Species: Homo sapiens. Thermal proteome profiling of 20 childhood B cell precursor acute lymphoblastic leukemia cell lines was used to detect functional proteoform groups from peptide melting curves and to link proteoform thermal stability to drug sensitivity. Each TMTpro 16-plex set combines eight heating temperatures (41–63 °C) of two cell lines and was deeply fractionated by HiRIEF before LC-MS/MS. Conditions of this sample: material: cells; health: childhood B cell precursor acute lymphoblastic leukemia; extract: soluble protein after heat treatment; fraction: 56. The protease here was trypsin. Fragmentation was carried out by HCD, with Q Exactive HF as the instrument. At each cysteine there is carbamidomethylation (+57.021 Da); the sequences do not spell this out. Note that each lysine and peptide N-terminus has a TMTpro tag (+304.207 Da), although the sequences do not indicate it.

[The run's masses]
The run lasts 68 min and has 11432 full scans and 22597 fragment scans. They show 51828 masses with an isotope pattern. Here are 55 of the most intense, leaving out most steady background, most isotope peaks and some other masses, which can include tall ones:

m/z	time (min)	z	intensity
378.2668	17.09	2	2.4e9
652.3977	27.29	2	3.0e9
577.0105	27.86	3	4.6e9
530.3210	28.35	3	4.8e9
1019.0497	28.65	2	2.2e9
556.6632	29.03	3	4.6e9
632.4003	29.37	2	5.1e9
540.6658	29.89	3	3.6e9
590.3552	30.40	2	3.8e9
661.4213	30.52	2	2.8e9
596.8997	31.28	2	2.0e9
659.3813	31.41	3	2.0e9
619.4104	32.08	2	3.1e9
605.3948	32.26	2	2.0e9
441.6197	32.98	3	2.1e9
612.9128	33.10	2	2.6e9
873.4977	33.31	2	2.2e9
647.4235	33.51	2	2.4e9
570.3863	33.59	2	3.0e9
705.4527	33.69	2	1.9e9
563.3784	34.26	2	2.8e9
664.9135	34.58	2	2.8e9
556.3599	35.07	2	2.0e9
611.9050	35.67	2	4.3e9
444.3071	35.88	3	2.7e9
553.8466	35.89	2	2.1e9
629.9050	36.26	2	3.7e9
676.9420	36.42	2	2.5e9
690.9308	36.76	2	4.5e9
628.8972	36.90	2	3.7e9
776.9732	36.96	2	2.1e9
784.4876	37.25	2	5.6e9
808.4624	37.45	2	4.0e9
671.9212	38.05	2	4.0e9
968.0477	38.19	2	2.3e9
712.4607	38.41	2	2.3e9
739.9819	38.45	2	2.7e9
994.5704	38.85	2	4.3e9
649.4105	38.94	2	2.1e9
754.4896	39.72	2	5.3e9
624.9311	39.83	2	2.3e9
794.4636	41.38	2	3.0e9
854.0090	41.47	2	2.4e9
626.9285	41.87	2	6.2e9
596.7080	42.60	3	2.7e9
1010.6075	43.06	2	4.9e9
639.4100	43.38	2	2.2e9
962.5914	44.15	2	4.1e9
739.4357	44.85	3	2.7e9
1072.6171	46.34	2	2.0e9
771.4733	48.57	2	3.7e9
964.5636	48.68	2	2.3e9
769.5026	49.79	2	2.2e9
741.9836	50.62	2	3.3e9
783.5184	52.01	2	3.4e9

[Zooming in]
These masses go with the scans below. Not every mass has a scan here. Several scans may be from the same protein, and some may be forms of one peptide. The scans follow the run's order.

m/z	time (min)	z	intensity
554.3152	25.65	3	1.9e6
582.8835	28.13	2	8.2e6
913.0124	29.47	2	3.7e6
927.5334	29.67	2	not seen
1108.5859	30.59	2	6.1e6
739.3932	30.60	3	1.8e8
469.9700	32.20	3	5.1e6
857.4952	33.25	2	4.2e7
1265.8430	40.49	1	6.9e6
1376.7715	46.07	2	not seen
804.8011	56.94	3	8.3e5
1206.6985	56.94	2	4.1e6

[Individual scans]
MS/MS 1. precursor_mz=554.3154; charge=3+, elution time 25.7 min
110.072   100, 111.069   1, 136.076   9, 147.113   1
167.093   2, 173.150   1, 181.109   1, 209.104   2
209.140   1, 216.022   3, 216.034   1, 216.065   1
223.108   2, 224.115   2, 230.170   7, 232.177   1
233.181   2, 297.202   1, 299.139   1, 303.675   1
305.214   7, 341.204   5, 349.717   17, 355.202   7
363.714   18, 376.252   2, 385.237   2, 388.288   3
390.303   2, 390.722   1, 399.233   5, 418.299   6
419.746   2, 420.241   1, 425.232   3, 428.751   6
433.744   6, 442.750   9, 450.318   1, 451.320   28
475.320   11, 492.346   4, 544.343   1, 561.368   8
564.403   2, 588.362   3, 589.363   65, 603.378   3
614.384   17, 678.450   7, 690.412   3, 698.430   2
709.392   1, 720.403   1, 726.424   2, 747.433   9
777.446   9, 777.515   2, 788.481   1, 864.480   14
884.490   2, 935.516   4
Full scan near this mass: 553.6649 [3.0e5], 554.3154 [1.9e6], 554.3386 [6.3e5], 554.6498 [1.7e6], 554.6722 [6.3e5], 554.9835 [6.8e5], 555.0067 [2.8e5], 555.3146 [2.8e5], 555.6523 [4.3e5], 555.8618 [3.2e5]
Marked peaks: 451.32 y1 +K, 614.38 y2 +Y, 777.45 y3 +Y, 864.48 y4 +S, 935.52 y5 +A, 418.30 b1 +I, 475.32 b2 +G, 589.36 b3 +N, 726.42 b4 +H, 363.71 b4++, 399.23 b5++ +A, 884.49 b6 +S, 442.75 b6++, 709.39 b4-NH3, 355.20 b4-NH3++, 390.72 b5-NH3++, 433.74 b6-H2O++, 390.30 a1, 561.37 a3, 698.43 a4, 181.11 int(HA-CO), 209.10 int(HA), 110.07 Imm-H, 136.08 Imm-Y, 305.21 whole tag
Top candidate: IGNHASYYK, probability 0.99
Source protein: 26S proteasome non-ATPase regulatory subunit 13 (PSMD13, Q9UNM6)

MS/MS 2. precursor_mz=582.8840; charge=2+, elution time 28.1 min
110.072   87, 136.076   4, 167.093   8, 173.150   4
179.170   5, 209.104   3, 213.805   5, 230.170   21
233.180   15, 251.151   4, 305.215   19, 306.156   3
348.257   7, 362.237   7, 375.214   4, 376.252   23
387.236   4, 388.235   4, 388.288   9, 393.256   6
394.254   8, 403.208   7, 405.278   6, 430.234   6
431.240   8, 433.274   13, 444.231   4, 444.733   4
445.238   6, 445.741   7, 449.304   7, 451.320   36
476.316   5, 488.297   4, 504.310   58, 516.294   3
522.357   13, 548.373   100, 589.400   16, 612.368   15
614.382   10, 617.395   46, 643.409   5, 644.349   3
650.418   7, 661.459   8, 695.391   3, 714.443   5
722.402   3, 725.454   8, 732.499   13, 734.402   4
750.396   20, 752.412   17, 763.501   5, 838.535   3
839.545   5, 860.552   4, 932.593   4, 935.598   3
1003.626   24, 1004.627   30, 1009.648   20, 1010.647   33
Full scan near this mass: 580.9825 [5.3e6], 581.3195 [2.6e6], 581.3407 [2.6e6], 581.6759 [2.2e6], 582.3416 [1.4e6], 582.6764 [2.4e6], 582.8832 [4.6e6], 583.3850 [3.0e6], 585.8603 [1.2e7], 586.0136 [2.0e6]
Marked peaks: no ion series assigned
Top candidate: unidentified

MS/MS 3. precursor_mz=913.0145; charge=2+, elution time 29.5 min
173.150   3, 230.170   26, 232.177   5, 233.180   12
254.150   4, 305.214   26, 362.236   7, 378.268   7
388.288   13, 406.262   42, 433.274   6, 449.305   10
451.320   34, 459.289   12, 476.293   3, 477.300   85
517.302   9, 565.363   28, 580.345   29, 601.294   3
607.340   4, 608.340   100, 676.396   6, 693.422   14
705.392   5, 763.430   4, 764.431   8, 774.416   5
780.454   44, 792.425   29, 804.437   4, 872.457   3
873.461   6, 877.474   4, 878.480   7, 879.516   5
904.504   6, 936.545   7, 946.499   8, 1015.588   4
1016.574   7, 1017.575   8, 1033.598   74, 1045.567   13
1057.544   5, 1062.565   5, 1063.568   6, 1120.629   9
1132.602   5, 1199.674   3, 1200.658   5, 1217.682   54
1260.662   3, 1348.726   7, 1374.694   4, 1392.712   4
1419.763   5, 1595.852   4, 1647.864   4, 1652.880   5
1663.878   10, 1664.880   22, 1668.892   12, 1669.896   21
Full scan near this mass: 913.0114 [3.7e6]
Marked peaks: 451.32 y1 +K, 565.36 y2 +N, 693.42 y3 +Q, 780.45 y4 +S, 879.52 y5 +V, 936.55 y6 +G, 1033.60 y7 +P, 517.30 y7++, 1120.63 y8 +S, 1217.68 y9 +P, 1348.73 y10 +M, 1419.76 y11 +A, 406.26 b1 +T, 477.30 b2 +A, 608.34 b3 +M, 705.39 b4 +P, 792.43 b5 +S, 946.50 b7 +PG, 1045.57 b8 +V, 1132.60 b9 +S, 1260.66 b10 +Q, 1374.69 b11 +N, 676.40 y3-NH3, 763.43 y4-NH3, 1015.59 y7-H2O, 1016.57 y7-NH3, 1199.67 y9-H2O, 1200.66 y9-NH3, 459.29 b2-H2O, 774.42 b5-H2O, 378.27 a1, 449.31 a2, 580.35 a3, 764.43 a5, 1017.58 a8, 904.50 p-NH3++, 254.15 int(PGV), 305.21 whole tag
Top candidate: TAMPSPGVSQNK, probability 0.99
Source protein: B-cell CLL/lymphoma 9-like protein (BCL9L, Q86UU0)

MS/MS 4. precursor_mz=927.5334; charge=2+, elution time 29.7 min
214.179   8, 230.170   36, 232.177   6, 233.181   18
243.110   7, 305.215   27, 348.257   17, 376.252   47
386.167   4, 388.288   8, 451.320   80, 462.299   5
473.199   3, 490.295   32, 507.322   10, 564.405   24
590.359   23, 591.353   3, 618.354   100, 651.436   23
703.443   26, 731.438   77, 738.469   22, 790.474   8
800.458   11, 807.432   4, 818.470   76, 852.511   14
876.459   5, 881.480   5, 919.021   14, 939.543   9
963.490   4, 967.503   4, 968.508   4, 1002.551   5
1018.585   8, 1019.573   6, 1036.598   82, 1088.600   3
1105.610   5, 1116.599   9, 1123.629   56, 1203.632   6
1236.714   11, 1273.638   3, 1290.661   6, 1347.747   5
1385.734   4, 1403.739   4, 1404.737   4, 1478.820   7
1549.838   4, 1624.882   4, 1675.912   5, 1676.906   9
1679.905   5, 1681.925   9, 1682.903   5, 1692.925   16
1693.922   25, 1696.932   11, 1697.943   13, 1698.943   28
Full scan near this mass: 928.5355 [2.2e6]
Marked peaks: 451.32 y1 +K, 564.41 y2 +L, 651.44 y3 +S, 738.47 y4 +S, 852.51 y5 +N, 939.54 y6 +S, 1036.60 y7 +P, 1123.63 y8 +S, 1236.71 y9 +I, 1478.82 y11 +NQ, 376.25 b1 +A, 490.30 b2 +N, 618.35 b3 +Q, 731.44 b4 +I, 818.47 b5 +S, 1002.55 b7 +PS, 1116.60 b8 +N, 1203.63 b9 +S, 1290.66 b10 +S, 1403.74 b11 +L, 1018.59 y7-H2O, 1019.57 y7-NH3, 1105.61 y8-H2O, 1347.75 y10-NH3, 800.46 b5-H2O, 1273.64 b10-NH3, 1385.73 b11-H2O, 348.26 a1, 462.30 a2, 590.36 a3, 703.44 a4, 790.47 a5, 1088.60 a8, 919.02 p-NH3++, 243.11 int(NQ), 386.17 int(SPSN), 473.20 int(PSNSS), 305.22 whole tag, 1404.74 b11 13C
Top candidate: ANQISPSNSSLK, probability 0.99
Source protein: B-cell CLL/lymphoma 9-like protein (BCL9L, Q86UU0)

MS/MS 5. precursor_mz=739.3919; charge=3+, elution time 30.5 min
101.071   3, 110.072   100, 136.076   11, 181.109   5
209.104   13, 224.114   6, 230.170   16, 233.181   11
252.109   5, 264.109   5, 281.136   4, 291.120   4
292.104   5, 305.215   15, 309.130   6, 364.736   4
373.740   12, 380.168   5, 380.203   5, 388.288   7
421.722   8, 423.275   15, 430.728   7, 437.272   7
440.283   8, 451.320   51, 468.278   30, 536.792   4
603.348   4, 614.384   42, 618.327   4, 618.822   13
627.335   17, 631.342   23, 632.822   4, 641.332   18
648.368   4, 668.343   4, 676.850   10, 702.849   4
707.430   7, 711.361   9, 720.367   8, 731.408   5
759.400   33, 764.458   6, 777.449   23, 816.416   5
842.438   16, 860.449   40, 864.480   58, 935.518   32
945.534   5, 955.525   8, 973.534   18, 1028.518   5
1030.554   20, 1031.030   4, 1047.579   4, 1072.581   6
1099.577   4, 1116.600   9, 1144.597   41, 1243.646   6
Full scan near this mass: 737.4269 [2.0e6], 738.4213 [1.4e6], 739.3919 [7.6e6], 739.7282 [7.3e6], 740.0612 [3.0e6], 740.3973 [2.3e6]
Against scan 1, the neutral mass is about 555.23 Da heavier. The peaks in common include that scan's y1, y2, y3, y4 and y5. Shifted by that mass, divided by the ion's charge: that scan's b1 to 973.53 (b5 here), b2 to 1030.55 (b6 here), b3 to 1144.60 (b7 here), b4++ to 641.33 (b8++ here), b5++ to 676.85 (b9++ here).
Marked peaks: 451.32 y1 +K, 614.38 y2 +Y, 777.45 y3 +Y, 864.48 y4 +S, 935.52 y5 +A, 1072.58 y6 +H, 536.79 y6++, 1243.65 y8 +GN, 468.28 b1 +Y, 631.34 b2 +Y, 759.40 b3 +Q, 860.45 b4 +T, 973.53 b5 +I, 1030.55 b6 +G, 1144.60 b7 +N, 641.33 b8++ +H, 676.85 b9++ +A, 720.37 b10++ +S, 842.44 b4-H2O, 955.53 b5-H2O, 632.82 b8-NH3++, 668.34 b9-NH3++, 711.36 b10-H2O++, 440.28 a1, 603.35 a2, 731.41 a3, 945.53 a5, 1116.60 a7, 181.11 int(HA-CO), 209.10 int(HA), 224.11 int(NH-CO), 252.11 int(NH), 309.13 int(GNH), 380.17 int(GNHA), 101.07 Imm-Q, 110.07 Imm-H, 136.08 Imm-Y, 305.22 whole tag
Top candidate: YYQTIGNHASYYK, probability 0.99
Source protein: 26S proteasome non-ATPase regulatory subunit 13 (PSMD13, Q9UNM6)

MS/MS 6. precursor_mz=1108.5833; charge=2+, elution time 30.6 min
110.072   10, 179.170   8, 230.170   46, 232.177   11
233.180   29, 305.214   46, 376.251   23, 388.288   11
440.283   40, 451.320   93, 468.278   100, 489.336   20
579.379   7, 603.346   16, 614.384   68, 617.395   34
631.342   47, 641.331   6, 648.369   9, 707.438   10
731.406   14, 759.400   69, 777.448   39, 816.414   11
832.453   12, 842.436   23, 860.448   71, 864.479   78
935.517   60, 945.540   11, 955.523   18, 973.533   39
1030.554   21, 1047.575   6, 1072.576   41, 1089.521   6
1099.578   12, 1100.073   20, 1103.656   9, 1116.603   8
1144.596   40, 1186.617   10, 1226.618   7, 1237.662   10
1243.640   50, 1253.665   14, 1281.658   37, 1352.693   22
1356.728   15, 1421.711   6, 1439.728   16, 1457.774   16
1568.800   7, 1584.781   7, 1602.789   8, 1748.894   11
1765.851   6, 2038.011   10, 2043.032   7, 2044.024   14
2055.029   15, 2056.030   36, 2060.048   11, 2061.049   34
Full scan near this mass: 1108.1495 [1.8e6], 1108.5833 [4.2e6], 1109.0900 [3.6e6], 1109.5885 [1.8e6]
The same neutral mass as scan 5, in a different charge state and at about the same time. Recurring here: that scan's b8++, y1, y2, y3, y4, y5, y6 and y8.
Marked peaks: 451.32 y1 +K, 614.38 y2 +Y, 777.45 y3 +Y, 864.48 y4 +S, 935.52 y5 +A, 1072.58 y6 +H, 1186.62 y7 +N, 1243.64 y8 +G, 1356.73 y9 +I, 1457.77 y10 +T, 1748.89 y12 +YQ, 468.28 b1 +Y, 631.34 b2 +Y, 759.40 b3 +Q, 860.45 b4 +T, 973.53 b5 +I, 1030.55 b6 +G, 1144.60 b7 +N, 1281.66 b8 +H, 641.33 b8++, 1352.69 b9 +A, 1439.73 b10 +S, 1602.79 b11 +Y, 1765.85 b12 +Y, 1226.62 y8-NH3, 1568.80 y11-NH3, 842.44 b4-H2O, 955.52 b5-H2O, 1421.71 b10-H2O, 1584.78 b11-H2O, 440.28 a1, 603.35 a2, 731.41 a3, 832.45 a4, 945.54 a5, 1116.60 a7, 1253.67 a8, 1099.58 p-H2O++, 1100.07 p-NH3++, 110.07 Imm-H, 305.21 whole tag
Top candidate: YYQTIGNHASYYK, probability 0.99
Source protein: 26S proteasome non-ATPase regulatory subunit 13 (PSMD13, Q9UNM6)

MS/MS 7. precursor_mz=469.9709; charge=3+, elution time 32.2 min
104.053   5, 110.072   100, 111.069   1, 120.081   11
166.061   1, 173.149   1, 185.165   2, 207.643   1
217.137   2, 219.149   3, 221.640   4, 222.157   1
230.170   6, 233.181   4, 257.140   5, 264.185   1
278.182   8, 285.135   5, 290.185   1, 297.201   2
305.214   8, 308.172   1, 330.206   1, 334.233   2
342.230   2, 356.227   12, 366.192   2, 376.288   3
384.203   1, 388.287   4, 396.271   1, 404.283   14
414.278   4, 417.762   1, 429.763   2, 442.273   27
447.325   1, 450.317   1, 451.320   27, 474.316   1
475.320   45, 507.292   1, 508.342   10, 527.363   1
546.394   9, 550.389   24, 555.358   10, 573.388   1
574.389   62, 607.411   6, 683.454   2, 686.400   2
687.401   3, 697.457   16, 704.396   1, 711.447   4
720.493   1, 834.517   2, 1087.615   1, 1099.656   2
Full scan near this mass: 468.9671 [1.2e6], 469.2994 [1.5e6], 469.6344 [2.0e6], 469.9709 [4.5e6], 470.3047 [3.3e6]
Marked peaks: 451.32 y1 +K, 550.39 y2 +V, 697.46 y3 +F, 834.52 y4 +H, 417.76 y4++, 404.28 b1 +V, 475.32 b2 +A, 574.39 b3 +V, 711.45 b4 +H, 356.23 b4++, 429.76 b5++ +F, 376.29 a1, 447.33 a2, 546.39 a3, 683.45 a4, 257.14 int(HF-CO), 285.14 int(HF), 308.17 int(AVH), 384.20 int(VHF), 110.07 Imm-H, 120.08 Imm-F, 305.21 whole tag
Top candidate: VAVHFVK, probability 0.99
Source protein: Protection of telomeres protein 1 (POT1, Q9NUX5)

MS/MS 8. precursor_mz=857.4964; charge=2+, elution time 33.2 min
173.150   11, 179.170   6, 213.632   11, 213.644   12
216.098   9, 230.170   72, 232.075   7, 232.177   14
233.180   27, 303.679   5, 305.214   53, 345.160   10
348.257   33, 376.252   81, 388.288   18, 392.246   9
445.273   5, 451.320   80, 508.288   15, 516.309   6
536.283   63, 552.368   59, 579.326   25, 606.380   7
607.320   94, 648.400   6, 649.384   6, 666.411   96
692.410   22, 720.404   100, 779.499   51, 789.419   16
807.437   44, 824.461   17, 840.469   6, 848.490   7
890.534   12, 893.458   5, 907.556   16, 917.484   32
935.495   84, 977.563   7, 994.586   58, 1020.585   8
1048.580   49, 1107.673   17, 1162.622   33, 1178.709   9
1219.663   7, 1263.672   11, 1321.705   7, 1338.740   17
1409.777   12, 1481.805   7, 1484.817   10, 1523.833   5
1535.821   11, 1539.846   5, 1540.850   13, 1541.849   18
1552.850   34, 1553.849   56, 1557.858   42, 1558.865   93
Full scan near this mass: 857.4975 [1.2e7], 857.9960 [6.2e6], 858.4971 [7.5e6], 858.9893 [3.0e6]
Marked peaks: 451.32 y1 +K, 552.37 y2 +T, 666.41 y3 +N, 779.50 y4 +I, 907.56 y5 +Q, 994.59 y6 +S, 1107.67 y7 +L, 1178.71 y8 +A, 1338.74 y9 +C, 376.25 b1 +A, 536.28 b2 +C, 607.32 b3 +A, 720.40 b4 +L, 807.44 b5 +S, 935.50 b6 +Q, 1048.58 b7 +I, 1162.62 b8 +N, 1263.67 b9 +T, 648.40 y3-H2O, 649.38 y3-NH3, 890.53 y5-NH3, 445.27 y5-H2O++, 977.56 y6-NH3, 1321.71 y9-NH3, 789.42 b5-H2O, 917.48 b6-H2O, 348.26 a1, 508.29 a2, 579.33 a3, 692.41 a4, 1020.59 a7, 848.49 p-H2O++, 216.10 int(SQ), 232.08 int(CA), 345.16 int(CAL), 305.21 whole tag
Top candidate: ACALSQINTK, probability 0.99
Source protein: Quinone oxidoreductase-like protein 1 (CRYZL1, O95825)

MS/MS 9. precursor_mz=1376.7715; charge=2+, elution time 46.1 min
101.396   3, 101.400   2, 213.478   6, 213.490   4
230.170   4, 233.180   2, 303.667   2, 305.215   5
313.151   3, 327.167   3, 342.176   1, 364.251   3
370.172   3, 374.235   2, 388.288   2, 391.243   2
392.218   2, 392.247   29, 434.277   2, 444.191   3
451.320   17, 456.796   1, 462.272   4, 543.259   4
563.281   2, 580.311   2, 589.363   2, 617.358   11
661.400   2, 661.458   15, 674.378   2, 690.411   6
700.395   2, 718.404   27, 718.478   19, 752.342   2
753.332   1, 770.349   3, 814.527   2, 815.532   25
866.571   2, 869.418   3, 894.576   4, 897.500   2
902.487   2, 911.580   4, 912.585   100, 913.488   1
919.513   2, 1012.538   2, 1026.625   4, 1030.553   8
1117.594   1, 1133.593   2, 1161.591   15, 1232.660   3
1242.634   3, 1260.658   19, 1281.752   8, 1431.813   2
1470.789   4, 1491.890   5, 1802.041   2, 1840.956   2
Marked peaks: 451.32 y1 +K, 661.46 y3 +PL, 718.48 y4 +G, 815.53 y5 +P, 912.59 y6 +P, 1026.63 y7 +N, 1281.75 y10 +PSA, 1491.89 y12 +PL, 392.25 b1 +S, 617.36 b3 +PQ, 718.40 b4 +T, 902.49 b6 +PS, 1030.55 b7 +Q, 1161.59 b8 +M, 1260.66 b9 +V, 1470.79 b11 +PL, 700.40 b4-H2O, 1012.54 b7-H2O, 364.25 a1, 589.36 a3, 690.41 a4, 1133.59 a8, 1232.66 a9, 313.15 int(PSQ), 327.17 int(PQT), 370.17 int(PSAN), 444.19 int(PSQM), 462.27 int(PPGPL), 543.26 int(PSQMV), 580.31 int(PLPSAN), 305.22 whole tag
Top candidate: SPQTPSQMVPLPSANPPGPLK via the M+1 peak, probability 0.99
Source protein: B-cell CLL/lymphoma 9-like protein (BCL9L, Q86UU0)

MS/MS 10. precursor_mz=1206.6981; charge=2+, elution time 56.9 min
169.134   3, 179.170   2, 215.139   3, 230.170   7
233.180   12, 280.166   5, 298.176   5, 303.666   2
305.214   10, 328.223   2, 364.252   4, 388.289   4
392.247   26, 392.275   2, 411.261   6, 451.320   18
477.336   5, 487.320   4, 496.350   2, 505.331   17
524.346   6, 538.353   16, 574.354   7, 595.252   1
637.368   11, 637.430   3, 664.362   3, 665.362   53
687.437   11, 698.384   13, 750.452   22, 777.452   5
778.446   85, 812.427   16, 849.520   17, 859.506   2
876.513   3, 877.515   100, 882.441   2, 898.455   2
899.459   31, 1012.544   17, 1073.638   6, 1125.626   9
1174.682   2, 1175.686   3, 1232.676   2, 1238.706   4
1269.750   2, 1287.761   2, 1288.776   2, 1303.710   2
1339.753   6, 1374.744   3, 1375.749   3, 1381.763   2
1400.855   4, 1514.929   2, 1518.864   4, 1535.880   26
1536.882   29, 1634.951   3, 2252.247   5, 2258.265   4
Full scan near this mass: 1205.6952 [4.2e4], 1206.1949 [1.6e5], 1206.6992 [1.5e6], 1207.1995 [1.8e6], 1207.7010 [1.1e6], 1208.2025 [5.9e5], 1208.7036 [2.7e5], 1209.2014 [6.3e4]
Marked peaks: 451.32 y1 +K, 538.35 y2 +S, 698.38 y3 +C, 812.43 y4 +N, 899.46 y5 +S, 1012.54 y6 +L, 1125.63 y7 +L, 1238.71 y8 +L, 1339.75 y9 +T, 1535.88 y11 +PV, 1634.95 y12 +V, 392.25 b1 +S, 505.33 b2 +L, 665.36 b3 +C, 778.45 b4 +L, 877.52 b5 +V, 1073.64 b7 +PV, 1174.68 b8 +T, 1287.76 b9 +L, 1400.86 b10 +L, 1518.86 y11-NH3, 487.32 b2-H2O, 859.51 b5-H2O, 1269.75 b9-H2O, 364.25 a1, 477.34 a2, 637.37 a3, 750.45 a4, 849.52 a5, 215.14 int(TL), 280.17 int(PVT-H2O), 298.18 int(PVT), 328.22 int(TLL), 411.26 int(PVTL), 524.35 int(PVTLL), 637.43 int(PVTLLL), 305.21 whole tag, 1175.69 b8 13C, 1536.88 y11 13C
Top candidate: SLCLVPVTLLLSNCSK, probability 0.99
Source protein: Trafficking protein particle complex subunit 8 (TRAPPC8, Q9Y2L5)

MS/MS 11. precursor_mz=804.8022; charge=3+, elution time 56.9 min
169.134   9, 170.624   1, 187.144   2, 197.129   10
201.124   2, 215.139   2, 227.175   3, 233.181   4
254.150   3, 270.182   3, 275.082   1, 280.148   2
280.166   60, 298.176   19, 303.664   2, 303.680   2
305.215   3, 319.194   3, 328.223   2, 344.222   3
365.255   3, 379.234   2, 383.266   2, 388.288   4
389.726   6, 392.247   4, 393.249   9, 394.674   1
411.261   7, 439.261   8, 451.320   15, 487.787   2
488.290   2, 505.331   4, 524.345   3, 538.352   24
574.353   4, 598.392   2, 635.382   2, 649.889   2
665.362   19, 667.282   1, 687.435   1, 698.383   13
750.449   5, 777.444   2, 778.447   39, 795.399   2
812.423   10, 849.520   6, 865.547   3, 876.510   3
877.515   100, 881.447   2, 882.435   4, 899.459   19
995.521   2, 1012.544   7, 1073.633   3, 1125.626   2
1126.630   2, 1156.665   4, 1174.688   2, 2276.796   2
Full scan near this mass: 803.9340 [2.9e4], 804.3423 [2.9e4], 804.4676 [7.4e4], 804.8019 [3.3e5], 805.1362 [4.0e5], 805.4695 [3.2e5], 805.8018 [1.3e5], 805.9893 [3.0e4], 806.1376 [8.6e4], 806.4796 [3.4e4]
Same neutral mass as scan 10, at another charge and at about the same time. Recurring here: scan 10's b8, y1, y2, y3, y4, y5, y6 and y7.
Marked peaks: 451.32 y1 +K, 538.35 y2 +S, 698.38 y3 +C, 812.42 y4 +N, 899.46 y5 +S, 1012.54 y6 +L, 1125.63 y7 +L, 392.25 b1 +S, 505.33 b2 +L, 665.36 b3 +C, 778.45 b4 +L, 877.52 b5 +V, 1073.63 b7 +PV, 1174.69 b8 +T, 795.40 y4-NH3, 881.45 y5-H2O, 882.44 y5-NH3, 995.52 y6-NH3, 1156.67 b8-H2O, 750.45 a4, 849.52 a5, 169.13 int(VP-CO), 187.14 int(TL-CO), 197.13 int(VP), 201.12 int(VT), 215.14 int(TL), 227.18 int(LL), 275.08 int(NC), 280.17 int(PVT-H2O), 298.18 int(PVT), 328.22 int(TLL), 411.26 int(PVTL), 524.35 int(PVTLL), 305.22 whole tag, 1126.63 y7 13C
Top candidate: SLCLVPVTLLLSNCSK, probability 0.99
Source protein: Trafficking protein particle complex subunit 8 (TRAPPC8, Q9Y2L5)

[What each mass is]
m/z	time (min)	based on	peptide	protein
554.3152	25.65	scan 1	IGNHASYYK	PSMD13
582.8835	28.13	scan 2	unassigned	-
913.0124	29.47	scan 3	TAMPSPGVSQNK	BCL9L
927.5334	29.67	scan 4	ANQISPSNSSLK	BCL9L
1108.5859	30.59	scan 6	YYQTIGNHASYYK	PSMD13
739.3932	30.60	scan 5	YYQTIGNHASYYK	PSMD13
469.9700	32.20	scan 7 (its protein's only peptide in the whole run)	VAVHFVK	POT1 (rests on one peptide)
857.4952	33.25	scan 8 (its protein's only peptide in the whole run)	ACALSQINTK	CRYZL1 (rests on one peptide)
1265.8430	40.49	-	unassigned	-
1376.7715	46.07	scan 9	SPQTPSQMVPLPSANPPGPLK via the M+1 peak	BCL9L
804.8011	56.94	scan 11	SLCLVPVTLLLSNCSK	TRAPPC8
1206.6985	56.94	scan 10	SLCLVPVTLLLSNCSK	TRAPPC8

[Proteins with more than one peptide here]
- Scans 1, 5 and 6: 2 peptides of 26S proteasome non-ATPase regulatory subunit 13 (PSMD13, Q9UNM6). These scans cover residues 162-174 of its 376 residues.
- Scans 3, 4 and 9: 3 peptides of B-cell CLL/lymphoma 9-like protein (BCL9L, Q86UU0). These scans cover residues 84-95, 954-974 and 1013-1024 of its 1499 residues.